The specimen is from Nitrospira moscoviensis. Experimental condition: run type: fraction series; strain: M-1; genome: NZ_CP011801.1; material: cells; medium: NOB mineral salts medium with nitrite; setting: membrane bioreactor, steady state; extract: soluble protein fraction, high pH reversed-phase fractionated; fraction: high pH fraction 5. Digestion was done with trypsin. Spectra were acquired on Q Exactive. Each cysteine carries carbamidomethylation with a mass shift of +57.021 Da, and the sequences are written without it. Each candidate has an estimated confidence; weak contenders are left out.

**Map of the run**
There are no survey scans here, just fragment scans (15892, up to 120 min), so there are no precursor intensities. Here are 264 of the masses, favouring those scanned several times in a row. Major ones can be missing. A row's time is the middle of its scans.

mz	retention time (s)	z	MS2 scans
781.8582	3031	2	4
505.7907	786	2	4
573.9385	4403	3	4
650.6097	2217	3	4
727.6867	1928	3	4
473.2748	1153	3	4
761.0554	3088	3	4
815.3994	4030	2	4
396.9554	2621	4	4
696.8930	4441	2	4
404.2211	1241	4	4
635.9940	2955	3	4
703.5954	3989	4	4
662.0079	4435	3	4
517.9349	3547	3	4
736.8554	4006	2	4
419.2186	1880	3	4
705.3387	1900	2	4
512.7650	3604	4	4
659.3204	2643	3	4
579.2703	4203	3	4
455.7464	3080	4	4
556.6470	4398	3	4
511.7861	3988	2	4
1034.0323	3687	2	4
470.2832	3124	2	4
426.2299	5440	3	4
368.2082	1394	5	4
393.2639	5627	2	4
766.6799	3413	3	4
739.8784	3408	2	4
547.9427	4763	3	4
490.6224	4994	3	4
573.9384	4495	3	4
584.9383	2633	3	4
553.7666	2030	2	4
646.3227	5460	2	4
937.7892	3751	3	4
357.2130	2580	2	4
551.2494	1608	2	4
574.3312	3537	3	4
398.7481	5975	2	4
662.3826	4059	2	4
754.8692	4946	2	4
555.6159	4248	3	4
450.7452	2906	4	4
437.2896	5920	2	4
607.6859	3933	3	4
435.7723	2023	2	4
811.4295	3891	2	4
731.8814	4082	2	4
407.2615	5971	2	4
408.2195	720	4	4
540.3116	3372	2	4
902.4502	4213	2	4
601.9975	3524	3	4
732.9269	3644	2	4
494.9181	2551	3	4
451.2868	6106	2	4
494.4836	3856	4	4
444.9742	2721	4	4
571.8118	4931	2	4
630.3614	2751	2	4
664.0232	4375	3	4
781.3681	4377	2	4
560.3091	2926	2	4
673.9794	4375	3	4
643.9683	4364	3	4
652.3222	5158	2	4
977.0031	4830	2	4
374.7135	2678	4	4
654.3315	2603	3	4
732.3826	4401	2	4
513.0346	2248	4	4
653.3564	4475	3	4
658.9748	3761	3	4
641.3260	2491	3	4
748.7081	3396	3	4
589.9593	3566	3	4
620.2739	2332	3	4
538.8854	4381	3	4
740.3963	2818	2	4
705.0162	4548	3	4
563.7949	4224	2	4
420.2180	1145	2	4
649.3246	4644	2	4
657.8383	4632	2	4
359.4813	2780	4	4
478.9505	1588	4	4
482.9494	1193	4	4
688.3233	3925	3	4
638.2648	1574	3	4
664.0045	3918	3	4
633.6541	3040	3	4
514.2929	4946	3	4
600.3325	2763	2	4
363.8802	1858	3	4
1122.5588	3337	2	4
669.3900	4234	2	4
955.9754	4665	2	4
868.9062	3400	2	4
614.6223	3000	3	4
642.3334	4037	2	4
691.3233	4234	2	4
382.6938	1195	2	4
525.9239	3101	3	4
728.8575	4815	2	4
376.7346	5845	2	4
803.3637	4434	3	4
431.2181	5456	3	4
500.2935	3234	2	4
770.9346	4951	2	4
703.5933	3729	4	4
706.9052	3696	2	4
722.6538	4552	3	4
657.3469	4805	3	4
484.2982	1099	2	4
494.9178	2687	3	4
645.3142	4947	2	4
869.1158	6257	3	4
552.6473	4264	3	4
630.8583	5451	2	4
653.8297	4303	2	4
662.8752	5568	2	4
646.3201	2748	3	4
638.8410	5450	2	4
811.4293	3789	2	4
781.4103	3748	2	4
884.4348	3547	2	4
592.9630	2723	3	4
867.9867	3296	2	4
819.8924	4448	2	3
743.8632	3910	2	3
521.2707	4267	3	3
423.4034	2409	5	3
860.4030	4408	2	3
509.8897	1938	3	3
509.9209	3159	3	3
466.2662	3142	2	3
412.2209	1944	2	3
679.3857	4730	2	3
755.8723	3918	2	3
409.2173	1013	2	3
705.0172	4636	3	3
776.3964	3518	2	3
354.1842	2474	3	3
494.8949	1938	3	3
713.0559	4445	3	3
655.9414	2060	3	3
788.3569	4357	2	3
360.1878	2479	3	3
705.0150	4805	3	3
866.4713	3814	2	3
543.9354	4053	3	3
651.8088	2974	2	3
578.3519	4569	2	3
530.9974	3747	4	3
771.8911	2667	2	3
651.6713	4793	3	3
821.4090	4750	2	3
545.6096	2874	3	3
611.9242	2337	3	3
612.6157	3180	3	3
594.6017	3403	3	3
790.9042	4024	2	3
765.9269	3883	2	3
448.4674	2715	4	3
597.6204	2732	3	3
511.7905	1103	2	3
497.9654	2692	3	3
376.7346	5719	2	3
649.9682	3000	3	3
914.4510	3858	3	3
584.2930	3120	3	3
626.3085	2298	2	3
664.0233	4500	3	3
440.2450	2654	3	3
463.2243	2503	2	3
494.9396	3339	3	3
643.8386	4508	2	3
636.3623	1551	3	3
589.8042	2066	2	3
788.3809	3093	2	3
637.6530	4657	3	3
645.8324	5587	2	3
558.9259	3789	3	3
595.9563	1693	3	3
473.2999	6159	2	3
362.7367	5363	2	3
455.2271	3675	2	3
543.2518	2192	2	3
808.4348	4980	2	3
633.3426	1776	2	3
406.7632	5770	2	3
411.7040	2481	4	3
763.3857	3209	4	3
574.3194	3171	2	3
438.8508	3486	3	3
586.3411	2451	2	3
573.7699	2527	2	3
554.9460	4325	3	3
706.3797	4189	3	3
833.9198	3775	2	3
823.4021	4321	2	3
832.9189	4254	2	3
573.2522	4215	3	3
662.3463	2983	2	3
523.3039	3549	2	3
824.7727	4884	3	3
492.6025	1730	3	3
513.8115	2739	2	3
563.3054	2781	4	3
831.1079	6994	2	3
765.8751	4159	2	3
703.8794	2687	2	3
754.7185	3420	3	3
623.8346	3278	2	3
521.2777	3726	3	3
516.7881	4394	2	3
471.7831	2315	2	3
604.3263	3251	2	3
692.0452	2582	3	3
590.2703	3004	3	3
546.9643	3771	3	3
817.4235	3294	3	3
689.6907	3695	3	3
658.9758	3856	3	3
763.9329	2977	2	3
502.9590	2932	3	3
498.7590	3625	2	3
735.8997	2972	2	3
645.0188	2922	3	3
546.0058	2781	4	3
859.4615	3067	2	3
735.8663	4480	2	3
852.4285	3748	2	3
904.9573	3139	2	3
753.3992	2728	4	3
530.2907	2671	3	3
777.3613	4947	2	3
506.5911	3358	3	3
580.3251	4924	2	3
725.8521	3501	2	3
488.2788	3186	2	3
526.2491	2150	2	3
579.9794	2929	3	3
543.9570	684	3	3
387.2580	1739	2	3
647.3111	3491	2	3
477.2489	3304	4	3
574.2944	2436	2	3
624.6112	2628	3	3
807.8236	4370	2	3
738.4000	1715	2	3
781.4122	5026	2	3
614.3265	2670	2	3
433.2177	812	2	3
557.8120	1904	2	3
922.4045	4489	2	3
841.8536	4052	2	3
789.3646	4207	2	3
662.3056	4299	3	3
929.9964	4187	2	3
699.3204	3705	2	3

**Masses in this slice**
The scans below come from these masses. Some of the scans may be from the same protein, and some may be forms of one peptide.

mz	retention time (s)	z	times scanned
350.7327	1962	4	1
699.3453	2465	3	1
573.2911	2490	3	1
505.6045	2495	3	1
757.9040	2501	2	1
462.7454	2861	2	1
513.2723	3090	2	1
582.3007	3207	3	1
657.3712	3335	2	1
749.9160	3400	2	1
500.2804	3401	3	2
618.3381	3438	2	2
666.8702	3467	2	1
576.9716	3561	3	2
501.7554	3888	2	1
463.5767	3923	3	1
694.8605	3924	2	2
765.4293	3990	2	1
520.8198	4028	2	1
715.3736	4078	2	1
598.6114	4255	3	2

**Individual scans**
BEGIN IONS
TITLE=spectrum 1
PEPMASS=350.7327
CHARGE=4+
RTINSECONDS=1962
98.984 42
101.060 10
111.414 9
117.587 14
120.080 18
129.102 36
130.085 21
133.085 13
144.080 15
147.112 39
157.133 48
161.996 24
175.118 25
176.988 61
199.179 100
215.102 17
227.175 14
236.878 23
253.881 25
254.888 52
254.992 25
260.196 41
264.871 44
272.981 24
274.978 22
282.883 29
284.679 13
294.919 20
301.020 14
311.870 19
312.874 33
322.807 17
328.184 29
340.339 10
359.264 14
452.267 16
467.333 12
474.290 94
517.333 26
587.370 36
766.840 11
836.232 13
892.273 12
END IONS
Best match: no confident match

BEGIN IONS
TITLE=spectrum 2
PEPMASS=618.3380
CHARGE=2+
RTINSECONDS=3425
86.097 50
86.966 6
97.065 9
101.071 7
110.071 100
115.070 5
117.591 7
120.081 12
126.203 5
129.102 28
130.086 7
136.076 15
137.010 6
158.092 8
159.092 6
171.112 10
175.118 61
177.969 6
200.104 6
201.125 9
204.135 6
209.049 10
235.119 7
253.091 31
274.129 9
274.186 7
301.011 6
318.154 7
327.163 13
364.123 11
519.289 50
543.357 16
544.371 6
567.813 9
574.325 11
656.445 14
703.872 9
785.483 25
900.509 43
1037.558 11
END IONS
Best match: TPHDELAALLR [99%]
Peak assignments: 86.097 = imm. L/I, 110.071 = imm. H, 158.092 = y1-NH3, 171.112 = a2, 175.118 = y1, 235.119 = PH internal, 253.091 = HD internal, 318.154 = b3-H2O, 519.289 = y9^2, 543.357 = y5, 567.813 = y10^2, 656.445 = y6, 785.483 = y7, 900.509 = y8, 1037.558 = y9

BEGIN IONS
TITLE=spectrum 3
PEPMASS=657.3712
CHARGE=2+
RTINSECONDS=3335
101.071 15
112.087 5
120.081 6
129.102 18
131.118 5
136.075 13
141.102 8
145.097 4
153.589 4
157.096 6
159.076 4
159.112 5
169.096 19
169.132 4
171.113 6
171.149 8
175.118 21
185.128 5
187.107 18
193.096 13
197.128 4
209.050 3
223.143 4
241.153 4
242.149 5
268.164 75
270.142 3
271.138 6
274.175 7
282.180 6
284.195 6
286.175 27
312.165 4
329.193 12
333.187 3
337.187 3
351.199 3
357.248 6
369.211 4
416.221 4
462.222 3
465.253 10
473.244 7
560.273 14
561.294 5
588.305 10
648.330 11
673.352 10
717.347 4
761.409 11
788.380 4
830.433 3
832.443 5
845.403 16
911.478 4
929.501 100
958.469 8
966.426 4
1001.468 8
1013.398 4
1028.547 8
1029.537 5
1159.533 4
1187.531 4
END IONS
Best match: VSVVPALSVEASR [99%]
Peak assignments: 112.087 = imm. R-NH3, 159.076 = AS internal, 159.112 = a2, 169.096 = b2-H2O, 169.132 = VP-CO internal, 175.118 = y1, 185.128 = AL internal, 187.107 = b2, 197.128 = VP internal, 268.164 = b3-H2O, 282.180 = PAL internal, 286.175 = b3, 333.187 = y3, 369.211 = PALS internal, 462.222 = y4, 465.253 = y9^2, 561.294 = y5, 648.330 = y6, 761.409 = y7, 832.443 = y8, 911.478 = y9-H2O, 929.501 = y9
Likely co-fragmented peptide: GLLAGALEPATSGR [z=2] - 171.113 = b2, 284.195 = b3, 588.305 = y6, 717.347 = y7, 830.433 = y8

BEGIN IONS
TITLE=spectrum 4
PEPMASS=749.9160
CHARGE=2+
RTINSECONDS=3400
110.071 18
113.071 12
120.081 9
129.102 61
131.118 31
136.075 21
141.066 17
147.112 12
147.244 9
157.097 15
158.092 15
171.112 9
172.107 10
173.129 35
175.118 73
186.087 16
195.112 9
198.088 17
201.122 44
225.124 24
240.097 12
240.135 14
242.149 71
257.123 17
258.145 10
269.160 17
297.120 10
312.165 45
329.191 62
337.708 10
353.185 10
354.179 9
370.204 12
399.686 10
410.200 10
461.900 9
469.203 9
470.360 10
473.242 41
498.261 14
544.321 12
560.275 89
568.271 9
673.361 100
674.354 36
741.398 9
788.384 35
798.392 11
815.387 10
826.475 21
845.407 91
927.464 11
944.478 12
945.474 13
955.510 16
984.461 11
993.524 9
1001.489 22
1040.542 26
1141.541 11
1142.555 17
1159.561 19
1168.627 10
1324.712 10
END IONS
Best match: SLLQLRDELQQR [99%]
Peak assignments: 158.092 = y1-NH3, 173.129 = a2, 175.118 = y1, 201.122 = b2, 544.321 = y4, 673.361 = y5, 741.398 = prec-NH3^2, 788.384 = y6, 826.475 = b7, 927.464 = y7-NH3, 944.478 = y7, 945.474 = y7 iso1, 955.510 = b8, 1040.542 = y8-NH3, 1324.712 = b11
Likely co-fragmented peptide: LQQGASGSSLGVGTGVGDISGSPGR [z=3] - 242.149 = b2, 329.191 = y3, 370.204 = b3, 473.242 = y5, 498.261 = b5, 560.275 = y6, 845.407 = y9, 1001.489 = y11, 1159.561 = y13

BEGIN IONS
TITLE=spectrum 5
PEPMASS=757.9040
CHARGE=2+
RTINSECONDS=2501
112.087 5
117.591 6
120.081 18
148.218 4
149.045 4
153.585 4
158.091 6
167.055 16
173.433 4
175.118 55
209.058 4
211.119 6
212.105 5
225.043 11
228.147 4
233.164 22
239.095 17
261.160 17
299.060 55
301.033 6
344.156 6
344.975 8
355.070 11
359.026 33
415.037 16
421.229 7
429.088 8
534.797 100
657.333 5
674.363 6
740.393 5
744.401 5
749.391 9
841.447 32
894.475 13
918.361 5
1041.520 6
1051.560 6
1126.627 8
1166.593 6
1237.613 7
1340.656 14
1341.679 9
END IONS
Best match: FLADARPAAQIADR [90%]
Peak assignments: 112.087 = imm. R-NH3, 120.081 = imm. F, 158.091 = y1-NH3, 175.118 = y1, 228.147 = AR internal, 233.164 = a2, 261.160 = b2, 344.156 = y3-NH3, 421.229 = y8^2, 534.797 = y10^2, 657.333 = b6-NH3, 674.363 = b6, 744.401 = y7, 749.391 = prec-NH3^2, 841.447 = y8, 1051.560 = y10-NH3, 1166.593 = y11-NH3, 1237.613 = y12-NH3

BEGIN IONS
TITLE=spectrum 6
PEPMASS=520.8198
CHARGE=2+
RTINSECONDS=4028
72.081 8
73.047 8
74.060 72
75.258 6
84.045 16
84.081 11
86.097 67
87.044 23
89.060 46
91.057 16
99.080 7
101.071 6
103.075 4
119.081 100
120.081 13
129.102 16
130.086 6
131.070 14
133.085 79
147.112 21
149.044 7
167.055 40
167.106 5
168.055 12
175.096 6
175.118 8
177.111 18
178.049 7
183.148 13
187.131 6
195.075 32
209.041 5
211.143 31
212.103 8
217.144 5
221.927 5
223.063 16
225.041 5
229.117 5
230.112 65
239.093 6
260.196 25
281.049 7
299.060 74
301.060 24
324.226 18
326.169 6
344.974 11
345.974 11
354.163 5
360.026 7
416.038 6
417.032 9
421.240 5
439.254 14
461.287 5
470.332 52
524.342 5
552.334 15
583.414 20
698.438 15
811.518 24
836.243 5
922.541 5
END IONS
Best match: TQLDLPLLK [99%]
Peak assignments: 74.060 = a1, 84.045 = imm. Q-NH3, 84.081 = imm. K-NH3, 86.097 = imm. L/I, 101.071 = imm. Q, 129.102 = y1-H2O, 130.086 = y1-NH3, 147.112 = y1, 212.103 = b2-H2O, 230.112 = b2, 260.196 = y2, 324.226 = LPL internal, 326.169 = b3-NH3, 439.254 = LDLP internal, 461.287 = y8-H2O^2, 470.332 = y4, 583.414 = y5, 698.438 = y6, 811.518 = y7

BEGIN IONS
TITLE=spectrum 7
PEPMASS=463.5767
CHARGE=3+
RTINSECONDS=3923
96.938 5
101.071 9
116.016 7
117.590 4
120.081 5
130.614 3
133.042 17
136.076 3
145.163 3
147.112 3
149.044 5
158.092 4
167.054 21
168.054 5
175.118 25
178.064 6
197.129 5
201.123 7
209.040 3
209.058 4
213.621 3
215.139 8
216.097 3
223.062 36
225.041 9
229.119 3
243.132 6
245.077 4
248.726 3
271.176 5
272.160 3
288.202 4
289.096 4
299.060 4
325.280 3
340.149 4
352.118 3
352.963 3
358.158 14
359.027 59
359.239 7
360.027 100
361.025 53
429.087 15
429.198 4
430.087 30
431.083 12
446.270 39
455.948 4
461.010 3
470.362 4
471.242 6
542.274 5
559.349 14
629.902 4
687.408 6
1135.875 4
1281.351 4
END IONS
Best match: LEDLACQISAIR [99%]
Peak assignments: 101.071 = imm. Q, 133.042 = imm. C(cam), 158.092 = y1-NH3, 175.118 = y1, 215.139 = a2, 243.132 = b2, 271.176 = y2-NH3, 272.160 = ISA internal, 288.202 = y2, 340.149 = b3-H2O, 358.158 = b3, 359.239 = y3, 429.198 = EDLA internal, 446.270 = y4, 471.242 = b4, 542.274 = b5, 559.349 = y5, 687.408 = y6

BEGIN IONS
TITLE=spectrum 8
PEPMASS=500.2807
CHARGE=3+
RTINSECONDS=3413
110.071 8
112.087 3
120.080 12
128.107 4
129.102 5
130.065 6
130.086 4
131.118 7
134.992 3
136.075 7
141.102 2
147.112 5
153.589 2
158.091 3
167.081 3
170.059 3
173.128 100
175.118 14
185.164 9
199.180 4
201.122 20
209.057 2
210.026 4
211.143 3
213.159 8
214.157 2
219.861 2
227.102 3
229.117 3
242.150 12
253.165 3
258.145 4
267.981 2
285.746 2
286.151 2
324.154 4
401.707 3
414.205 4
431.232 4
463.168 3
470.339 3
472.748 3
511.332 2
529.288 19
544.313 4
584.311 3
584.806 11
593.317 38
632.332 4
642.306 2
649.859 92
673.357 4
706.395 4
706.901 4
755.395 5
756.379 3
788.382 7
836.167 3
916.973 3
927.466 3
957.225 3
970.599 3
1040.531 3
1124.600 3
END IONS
Same neutral mass as scan 4, at another charge and at about the same time. Shared peaks include that scan's b2, y1, y4, y5 and y6.
Best match: SLLQLRDELQQR [99%]
Peak assignments: 112.087 = imm. R-NH3, 158.091 = y1-NH3, 173.128 = a2, 175.118 = y1, 201.122 = b2, 242.150 = LQ internal, 286.151 = y2-NH3, 414.205 = y3-NH3, 431.232 = y3, 472.748 = y7^2, 511.332 = LQLR internal, 529.288 = y8^2, 544.313 = y4, 584.311 = y9-H2O^2, 584.806 = y9-NH3^2, 593.317 = y9^2, 649.859 = y10^2, 673.357 = y5, 706.395 = y11^2, 706.901 = y11^2 iso1, 788.382 = y6, 927.466 = y7-NH3, 1040.531 = y8-NH3

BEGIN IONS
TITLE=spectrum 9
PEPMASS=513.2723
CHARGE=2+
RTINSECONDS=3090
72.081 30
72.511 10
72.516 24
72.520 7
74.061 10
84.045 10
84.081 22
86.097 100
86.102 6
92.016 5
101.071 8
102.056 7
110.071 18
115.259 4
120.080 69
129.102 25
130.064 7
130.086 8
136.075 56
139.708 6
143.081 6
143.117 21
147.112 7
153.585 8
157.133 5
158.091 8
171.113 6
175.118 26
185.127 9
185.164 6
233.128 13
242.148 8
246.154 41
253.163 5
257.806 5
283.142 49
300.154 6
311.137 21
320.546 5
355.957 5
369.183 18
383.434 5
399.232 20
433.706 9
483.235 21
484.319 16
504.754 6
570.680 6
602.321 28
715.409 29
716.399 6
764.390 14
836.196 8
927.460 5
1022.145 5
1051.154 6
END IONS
Best match: FYILQDAR [95%]
Peak assignments: 84.045 = imm. Q-NH3, 86.097 = imm. L/I, 101.071 = imm. Q, 120.080 = imm. F, 136.075 = imm. Y, 158.091 = y1-NH3, 175.118 = y1, 242.148 = LQ internal, 246.154 = y2, 283.142 = a2, 311.137 = b2, 504.754 = prec-NH3^2, 602.321 = y5, 715.409 = y6

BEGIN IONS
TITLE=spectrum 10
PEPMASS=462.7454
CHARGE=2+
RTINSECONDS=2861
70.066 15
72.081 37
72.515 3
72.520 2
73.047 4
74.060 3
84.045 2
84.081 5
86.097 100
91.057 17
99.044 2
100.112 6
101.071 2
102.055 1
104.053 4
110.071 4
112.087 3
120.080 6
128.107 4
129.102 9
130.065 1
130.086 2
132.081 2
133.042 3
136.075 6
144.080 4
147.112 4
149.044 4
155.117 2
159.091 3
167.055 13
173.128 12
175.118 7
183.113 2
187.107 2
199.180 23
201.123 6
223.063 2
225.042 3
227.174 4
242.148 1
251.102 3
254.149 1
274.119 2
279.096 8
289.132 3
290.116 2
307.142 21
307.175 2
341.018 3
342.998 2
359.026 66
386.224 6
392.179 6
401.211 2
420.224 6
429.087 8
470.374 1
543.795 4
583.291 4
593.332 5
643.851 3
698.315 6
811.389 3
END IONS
Best match: LLDYLCK [99%]
Peak assignments: 84.081 = imm. K-NH3, 86.097 = imm. L/I, 129.102 = y1-H2O, 130.086 = y1-NH3, 133.042 = imm. C(cam), 136.075 = imm. Y, 147.112 = y1, 199.180 = a2, 227.174 = b2, 289.132 = y2-H2O, 290.116 = y2-NH3, 307.142 = y2, 392.179 = LDY internal, 420.224 = y3, 583.291 = y4, 698.315 = y5, 811.389 = y6

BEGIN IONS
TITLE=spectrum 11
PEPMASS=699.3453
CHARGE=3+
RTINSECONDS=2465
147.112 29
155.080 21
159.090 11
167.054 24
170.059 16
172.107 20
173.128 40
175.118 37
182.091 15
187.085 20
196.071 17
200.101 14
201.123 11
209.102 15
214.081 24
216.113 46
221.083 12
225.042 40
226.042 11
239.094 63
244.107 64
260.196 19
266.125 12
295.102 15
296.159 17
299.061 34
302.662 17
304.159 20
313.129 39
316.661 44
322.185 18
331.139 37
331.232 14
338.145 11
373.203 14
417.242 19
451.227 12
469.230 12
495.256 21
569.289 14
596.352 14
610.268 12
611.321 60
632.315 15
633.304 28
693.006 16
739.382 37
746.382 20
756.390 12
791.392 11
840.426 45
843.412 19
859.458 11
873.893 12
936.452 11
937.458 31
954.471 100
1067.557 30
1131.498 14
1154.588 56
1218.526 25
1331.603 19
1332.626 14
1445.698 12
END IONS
Best match: QALEAHLLSGCASCHQALK isolated at M+2 [99%]
Peak assignments: 147.112 = y1, 172.107 = a2, 182.091 = b2-H2O, 200.101 = b2, 260.196 = y2, 296.159 = b3-NH3, 316.661 = b6-H2O^2, 322.185 = AHL internal, 331.232 = y3, 338.145 = EAH internal, 373.203 = b7-H2O^2, 451.227 = LEAH internal, 495.256 = b5-H2O, 596.352 = y5, 632.315 = b6-H2O, 633.304 = b6-NH3, 693.006 = prec-NH3^3, 746.382 = b7-NH3, 756.390 = y6, 791.392 = y14^2, 843.412 = y7, 859.458 = b8-NH3, 873.893 = b16-NH3^2, 1131.498 = y10, 1218.526 = y11, 1331.603 = y12

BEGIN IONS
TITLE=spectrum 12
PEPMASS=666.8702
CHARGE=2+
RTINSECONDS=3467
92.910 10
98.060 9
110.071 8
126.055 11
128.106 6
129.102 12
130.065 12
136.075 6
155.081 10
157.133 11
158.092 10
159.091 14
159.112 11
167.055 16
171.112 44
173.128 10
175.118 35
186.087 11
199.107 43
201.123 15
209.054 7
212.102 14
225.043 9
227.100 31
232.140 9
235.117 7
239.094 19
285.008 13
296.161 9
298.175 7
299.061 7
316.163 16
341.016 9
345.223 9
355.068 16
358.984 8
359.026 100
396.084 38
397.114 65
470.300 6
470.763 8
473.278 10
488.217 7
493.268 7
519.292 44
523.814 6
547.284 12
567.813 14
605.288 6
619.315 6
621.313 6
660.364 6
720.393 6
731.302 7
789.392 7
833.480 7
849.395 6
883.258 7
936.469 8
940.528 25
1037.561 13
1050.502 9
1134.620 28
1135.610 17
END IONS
Best match: TPPPPMEIPVVR [99%]
Peak assignments: 158.092 = y1-NH3, 171.112 = a2, 175.118 = y1, 199.107 = b2, 296.161 = b3, 470.300 = y4, 470.763 = y8^2, 519.292 = y9^2, 567.813 = y10^2, 621.313 = b6, 940.528 = y8, 1037.561 = y9, 1134.620 = y10

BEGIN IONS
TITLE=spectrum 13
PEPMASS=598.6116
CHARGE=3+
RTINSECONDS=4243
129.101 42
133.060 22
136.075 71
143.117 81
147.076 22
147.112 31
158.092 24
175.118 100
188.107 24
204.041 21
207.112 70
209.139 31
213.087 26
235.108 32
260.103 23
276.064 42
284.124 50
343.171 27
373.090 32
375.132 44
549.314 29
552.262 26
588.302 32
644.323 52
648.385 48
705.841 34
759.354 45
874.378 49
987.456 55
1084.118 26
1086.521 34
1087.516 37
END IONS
Best match: FSVDCVVLDDGFQHR [99%]
Peak assignments: 158.092 = y1-NH3, 175.118 = y1, 207.112 = a2, 235.108 = b2, 375.132 = VDC internal, 644.323 = y5, 759.354 = y6, 874.378 = y7, 987.456 = y8, 1086.521 = y9, 1087.516 = y9 iso1

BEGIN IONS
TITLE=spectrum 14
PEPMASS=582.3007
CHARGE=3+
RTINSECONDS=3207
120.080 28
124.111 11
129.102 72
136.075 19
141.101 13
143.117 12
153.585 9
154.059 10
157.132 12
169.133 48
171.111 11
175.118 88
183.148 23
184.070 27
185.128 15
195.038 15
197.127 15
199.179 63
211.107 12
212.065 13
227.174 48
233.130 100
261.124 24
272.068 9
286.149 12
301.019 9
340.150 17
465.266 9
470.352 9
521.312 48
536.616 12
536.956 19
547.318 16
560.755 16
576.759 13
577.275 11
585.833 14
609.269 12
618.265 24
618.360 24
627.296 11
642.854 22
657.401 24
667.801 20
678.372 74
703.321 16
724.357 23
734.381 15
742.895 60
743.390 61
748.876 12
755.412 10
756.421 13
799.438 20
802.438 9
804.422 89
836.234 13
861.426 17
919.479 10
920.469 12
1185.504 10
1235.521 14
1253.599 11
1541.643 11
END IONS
Best match: M[Oxidation]LEANELRDQLIQR [99%]
Peak assignments: 175.118 = y1, 197.127 = b2-CH4SO, 233.130 = a2, 261.124 = b2, 286.149 = y2-NH3, 521.312 = y8^2, 585.833 = y9^2, 642.854 = y10^2, 657.401 = y5, 678.372 = y11^2, 734.381 = y12-NH3^2, 742.895 = y12^2, 743.390 = y12^2 iso1, 755.412 = y6-NH3, 799.438 = y13^2

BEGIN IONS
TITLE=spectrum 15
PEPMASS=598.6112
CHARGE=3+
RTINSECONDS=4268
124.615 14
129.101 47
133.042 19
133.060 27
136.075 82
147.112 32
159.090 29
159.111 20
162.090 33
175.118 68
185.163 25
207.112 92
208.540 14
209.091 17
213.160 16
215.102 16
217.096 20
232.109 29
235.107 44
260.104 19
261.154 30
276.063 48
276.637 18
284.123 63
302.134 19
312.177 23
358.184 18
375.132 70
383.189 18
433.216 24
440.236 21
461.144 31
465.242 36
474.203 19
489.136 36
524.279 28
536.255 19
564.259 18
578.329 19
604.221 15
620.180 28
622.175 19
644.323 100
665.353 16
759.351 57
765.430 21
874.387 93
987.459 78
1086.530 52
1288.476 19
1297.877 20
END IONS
The same precursor as scan 13 and at about the same time. Shared peaks include scan 13's b2, y1, y5, y6, y7, y8 and y9.
Best match: FSVDCVVLDDGFQHR [99%]
Peak assignments: 133.042 = imm. C(cam), 175.118 = y1, 207.112 = a2, 217.096 = b2-H2O, 235.107 = b2, 284.123 = SVD-H2O internal, 302.134 = SVD internal, 312.177 = y2, 375.132 = VDC internal, 440.236 = y3, 474.203 = VDCV internal, 644.323 = y5, 759.351 = y6, 874.387 = y7, 987.459 = y8, 1086.530 = y9

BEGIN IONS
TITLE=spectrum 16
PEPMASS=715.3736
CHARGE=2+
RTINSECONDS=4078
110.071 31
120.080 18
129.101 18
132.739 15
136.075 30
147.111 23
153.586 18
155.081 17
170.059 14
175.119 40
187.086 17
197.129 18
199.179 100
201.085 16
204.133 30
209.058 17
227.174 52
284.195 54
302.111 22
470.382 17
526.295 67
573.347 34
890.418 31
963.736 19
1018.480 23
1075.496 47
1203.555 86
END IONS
Best match: LLGAGGASDDIVWR [90%]
Peak assignments: 175.119 = y1, 199.179 = a2, 227.174 = b2, 284.195 = b3, 573.347 = y4, 890.418 = y7, 1018.480 = y9, 1075.496 = y10, 1203.555 = y12

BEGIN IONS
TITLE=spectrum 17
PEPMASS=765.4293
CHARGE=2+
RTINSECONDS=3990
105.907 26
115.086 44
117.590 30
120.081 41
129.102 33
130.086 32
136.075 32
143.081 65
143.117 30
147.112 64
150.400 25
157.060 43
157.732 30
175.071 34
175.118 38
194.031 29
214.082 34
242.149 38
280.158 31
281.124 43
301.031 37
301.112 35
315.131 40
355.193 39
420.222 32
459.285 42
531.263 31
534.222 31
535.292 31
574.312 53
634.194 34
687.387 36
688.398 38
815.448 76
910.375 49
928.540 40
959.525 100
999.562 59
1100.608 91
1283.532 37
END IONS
Best match: AASSLTALQLDQALK [90%]
Peak assignments: 115.086 = a2, 129.102 = y1-H2O, 130.086 = y1-NH3, 143.081 = b2, 147.112 = y1, 459.285 = y4, 531.263 = b6, 574.312 = y5, 687.387 = y6, 815.448 = y7, 928.540 = y8, 999.562 = y9, 1100.608 = y10

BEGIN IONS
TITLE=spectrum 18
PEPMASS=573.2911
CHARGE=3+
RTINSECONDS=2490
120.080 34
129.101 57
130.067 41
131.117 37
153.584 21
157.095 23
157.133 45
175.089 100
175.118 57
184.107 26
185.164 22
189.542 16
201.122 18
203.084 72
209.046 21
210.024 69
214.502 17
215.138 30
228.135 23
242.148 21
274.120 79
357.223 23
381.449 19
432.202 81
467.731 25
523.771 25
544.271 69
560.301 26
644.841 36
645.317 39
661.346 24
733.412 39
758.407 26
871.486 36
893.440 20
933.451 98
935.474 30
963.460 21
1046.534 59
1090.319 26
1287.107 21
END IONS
Best match: MAAGVEILGSQTKPCR [99%]
Peak assignments: 129.101 = GV-CO internal, 157.095 = GV internal, 175.089 = a2, 175.118 = y1, 203.084 = b2, 228.135 = AGV internal, 274.120 = b3, 432.202 = y3, 523.771 = y9^2, 560.301 = y4, 644.841 = y11^2, 661.346 = y5, 758.407 = y14^2, 933.451 = y8, 1046.534 = y9

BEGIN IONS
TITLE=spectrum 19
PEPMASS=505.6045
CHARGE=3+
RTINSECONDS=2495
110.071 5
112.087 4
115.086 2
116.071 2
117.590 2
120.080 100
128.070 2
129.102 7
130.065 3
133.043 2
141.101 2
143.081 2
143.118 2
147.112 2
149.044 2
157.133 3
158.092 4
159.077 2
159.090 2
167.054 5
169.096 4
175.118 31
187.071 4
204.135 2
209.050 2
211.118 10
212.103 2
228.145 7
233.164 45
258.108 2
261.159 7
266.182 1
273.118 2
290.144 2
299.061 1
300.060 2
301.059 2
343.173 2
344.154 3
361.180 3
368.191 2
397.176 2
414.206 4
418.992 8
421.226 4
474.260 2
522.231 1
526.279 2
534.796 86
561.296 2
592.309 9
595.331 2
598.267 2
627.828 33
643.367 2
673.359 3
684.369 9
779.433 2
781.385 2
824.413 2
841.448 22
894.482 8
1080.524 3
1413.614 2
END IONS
The same neutral mass as scan 5, in a different charge state and at about the same time. The peaks in common include that scan's b2, y1, y8, y8^2 and y10^2.
Best match: FLADARPAAQIADR [99%]
Peak assignments: 112.087 = imm. R-NH3, 115.086 = AA-CO internal, 120.080 = imm. F, 141.101 = PA-CO internal, 143.081 = AA internal, 158.092 = y1-NH3, 159.077 = AD-CO internal, 169.096 = PA internal, 175.118 = y1, 187.071 = AD internal, 228.145 = AR internal, 233.164 = a2, 258.108 = ADA internal, 261.159 = b2, 273.118 = y2-NH3, 290.144 = y2, 343.173 = y3-H2O, 344.154 = y3-NH3, 361.180 = y3, 368.191 = PAAQ internal, 414.206 = ADAR internal, 421.226 = y8^2, 474.260 = y4, 526.279 = y10-NH3^2, 534.796 = y10^2, 592.309 = y11^2, 627.828 = y12^2, 673.359 = y6, 684.369 = y13^2, 841.448 = y8

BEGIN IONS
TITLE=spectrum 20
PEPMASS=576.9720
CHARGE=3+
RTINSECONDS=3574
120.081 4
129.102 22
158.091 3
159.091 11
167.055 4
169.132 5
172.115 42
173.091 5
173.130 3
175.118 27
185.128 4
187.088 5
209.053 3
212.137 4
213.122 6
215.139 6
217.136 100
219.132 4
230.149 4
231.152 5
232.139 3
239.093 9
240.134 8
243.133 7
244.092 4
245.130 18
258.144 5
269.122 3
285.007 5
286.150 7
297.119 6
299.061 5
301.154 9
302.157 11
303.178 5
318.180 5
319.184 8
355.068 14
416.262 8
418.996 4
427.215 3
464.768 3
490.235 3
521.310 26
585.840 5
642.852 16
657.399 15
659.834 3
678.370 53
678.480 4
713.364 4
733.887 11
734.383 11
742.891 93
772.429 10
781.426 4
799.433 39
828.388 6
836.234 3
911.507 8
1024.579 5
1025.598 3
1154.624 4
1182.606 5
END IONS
Relative to scan 14, this peptide measures about 15.99 Da lighter. Recurring here: that scan's y1, y5, y8^2, y10^2, y11^2, y12^2 and y13^2.
Best match: MLEANELRDQLIQR [99%]
Peak assignments: 158.091 = y1-NH3, 175.118 = y1, 215.139 = LE-CO internal, 217.136 = a2, 243.133 = LE internal, 244.092 = NE internal, 245.130 = b2, 286.150 = y2-NH3, 303.178 = y2, 416.262 = y3, 464.768 = y7^2, 521.310 = y8^2, 642.852 = y10^2, 657.399 = y5, 678.370 = y11^2, 733.887 = y12-H2O^2, 734.383 = y12-NH3^2, 742.891 = y12^2, 772.429 = y6, 799.433 = y13^2, 911.507 = y7-NH3, 1024.579 = y8-NH3

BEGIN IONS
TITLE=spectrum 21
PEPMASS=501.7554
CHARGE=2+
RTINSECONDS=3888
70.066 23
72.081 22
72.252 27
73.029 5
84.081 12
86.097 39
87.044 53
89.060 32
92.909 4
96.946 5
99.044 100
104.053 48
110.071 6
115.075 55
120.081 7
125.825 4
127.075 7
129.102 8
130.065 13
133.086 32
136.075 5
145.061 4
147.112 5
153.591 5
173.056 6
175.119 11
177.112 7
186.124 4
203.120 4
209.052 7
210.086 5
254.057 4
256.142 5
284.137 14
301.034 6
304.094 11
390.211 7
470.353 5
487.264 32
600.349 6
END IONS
Best match: DGMVIPWGK [99%]
Peak assignments: 70.066 = imm. P, 72.081 = imm. V, 84.081 = imm. K-NH3, 86.097 = imm. L/I, 104.053 = imm. M, 129.102 = y1-H2O, 145.061 = a2, 147.112 = y1, 173.056 = b2, 186.124 = y2-H2O, 304.094 = b3, 390.211 = y3, 487.264 = y4, 600.349 = y5

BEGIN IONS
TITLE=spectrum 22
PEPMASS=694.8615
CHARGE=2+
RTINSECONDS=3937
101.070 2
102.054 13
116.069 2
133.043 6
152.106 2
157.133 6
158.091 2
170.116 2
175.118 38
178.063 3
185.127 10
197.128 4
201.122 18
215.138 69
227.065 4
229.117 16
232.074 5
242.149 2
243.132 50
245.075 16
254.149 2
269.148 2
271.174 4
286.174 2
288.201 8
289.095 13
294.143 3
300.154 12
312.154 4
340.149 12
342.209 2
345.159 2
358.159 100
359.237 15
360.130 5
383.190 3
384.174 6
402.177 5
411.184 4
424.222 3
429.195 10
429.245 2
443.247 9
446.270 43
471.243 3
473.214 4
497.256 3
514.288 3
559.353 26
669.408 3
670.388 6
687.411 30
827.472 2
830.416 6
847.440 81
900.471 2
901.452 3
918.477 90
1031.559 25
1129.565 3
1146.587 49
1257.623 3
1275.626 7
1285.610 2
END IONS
Same neutral mass as scan 7, at another charge and at about the same time. Recurring here: scan 7's b3, b4, y1, y2, y3, y4, y5 and y6.
Best match: LEDLACQISAIR [99%]
Peak assignments: 101.070 = imm. Q, 102.054 = imm. E, 133.043 = imm. C(cam), 157.133 = LA-CO internal, 158.091 = y1-NH3, 175.118 = y1, 185.127 = LA internal, 201.122 = IS internal, 215.138 = a2, 227.065 = ED-H2O internal, 229.117 = DL internal, 232.074 = AC internal, 242.149 = QI internal, 243.132 = b2, 245.075 = ED internal, 271.174 = y2-NH3, 288.201 = y2, 289.095 = CQ internal, 300.154 = DLA internal, 340.149 = b3-H2O, 342.209 = y3-NH3, 345.159 = LAC internal, 358.159 = b3, 359.237 = y3, 360.130 = ACQ internal, 402.177 = CQI internal, 424.222 = y7^2, 429.195 = EDLA internal, 429.245 = y4-NH3, 443.247 = a4, 446.270 = y4, 471.243 = b4, 473.214 = LACQ internal, 559.353 = y5, 670.388 = y6-NH3, 687.411 = y6, 830.416 = y7-NH3, 847.440 = y7, 900.471 = y8-H2O, 901.452 = y8-NH3, 918.477 = y8, 1031.559 = y9, 1129.565 = y10-NH3, 1146.587 = y10, 1257.623 = y11-H2O, 1275.626 = y11

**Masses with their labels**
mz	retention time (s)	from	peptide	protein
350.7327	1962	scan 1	unknown	-
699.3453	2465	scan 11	QALEAHLLSGCASCHQALK isolated at M+2	Regulator of SigK (A0A0K2GD38)
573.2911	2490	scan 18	MAAGVEILGSQTKPCR	Pseudouridine synthase (A0A0K2GI77)
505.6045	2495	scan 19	FLADARPAAQIADR	Lipoprotein (A0A0K2GEQ2)
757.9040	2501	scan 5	FLADARPAAQIADR	Lipoprotein (A0A0K2GEQ2)
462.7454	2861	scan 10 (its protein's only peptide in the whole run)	LLDYLCK	Uncharacterized protein (A0A0K2GH91) (rests on one peptide)
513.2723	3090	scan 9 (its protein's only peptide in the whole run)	FYILQDAR	Aminopyrimidine aminohydrolase (A0A0K2GAA8) (rests on one peptide)
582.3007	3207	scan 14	M[Oxidation]LEANELRDQLIQR	Regulator of SigK (A0A0K2GD38)
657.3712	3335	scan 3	VSVVPALSVEASR	Lipoprotein (A0A0K2GEQ2)
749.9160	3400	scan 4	SLLQLRDELQQR	Regulator of SigK (A0A0K2GD38)
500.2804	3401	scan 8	SLLQLRDELQQR	Regulator of SigK (A0A0K2GD38)
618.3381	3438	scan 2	TPHDELAALLR	Regulator of SigK (A0A0K2GD38)
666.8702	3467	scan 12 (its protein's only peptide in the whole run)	TPPPPMEIPVVR	Uncharacterized protein (A0A0K2GJG1) (rests on one peptide)
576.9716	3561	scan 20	MLEANELRDQLIQR	Regulator of SigK (A0A0K2GD38)
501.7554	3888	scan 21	DGMVIPWGK	Pseudouridine synthase (A0A0K2GI77)
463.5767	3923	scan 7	LEDLACQISAIR	cobT
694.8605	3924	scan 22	LEDLACQISAIR	cobT
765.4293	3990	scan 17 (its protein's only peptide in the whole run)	AASSLTALQLDQALK	holA (rests on one peptide)
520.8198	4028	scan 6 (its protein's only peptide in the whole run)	TQLDLPLLK	rnd (rests on one peptide)
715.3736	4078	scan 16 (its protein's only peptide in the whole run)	LLGAGGASDDIVWR	DUF5615 domain-containing protein (A0A0K2GGA5) (rests on one peptide)
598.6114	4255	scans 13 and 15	FSVDCVVLDDGFQHR	lpxK

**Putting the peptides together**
- Scans 2, 4, 8, 11, 14 and 20: 4 peptides of Regulator of SigK (NITMOv2_2458, A0A0K2GD38). These scans cover residues 24-42, 169-194 and 214-224 of its 333 residues.
- Scans 3, 5 and 19: 2 peptides of Lipoprotein (NITMOv2_3025, A0A0K2GEQ2). These scans cover residues 35-47 and 220-233 of its 317 residues.
- Scans 18 and 21: 2 peptides of Pseudouridine synthase (NITMOv2_4296, A0A0K2GI77). These scans cover residues 74-82 and 170-185 of its 257 residues.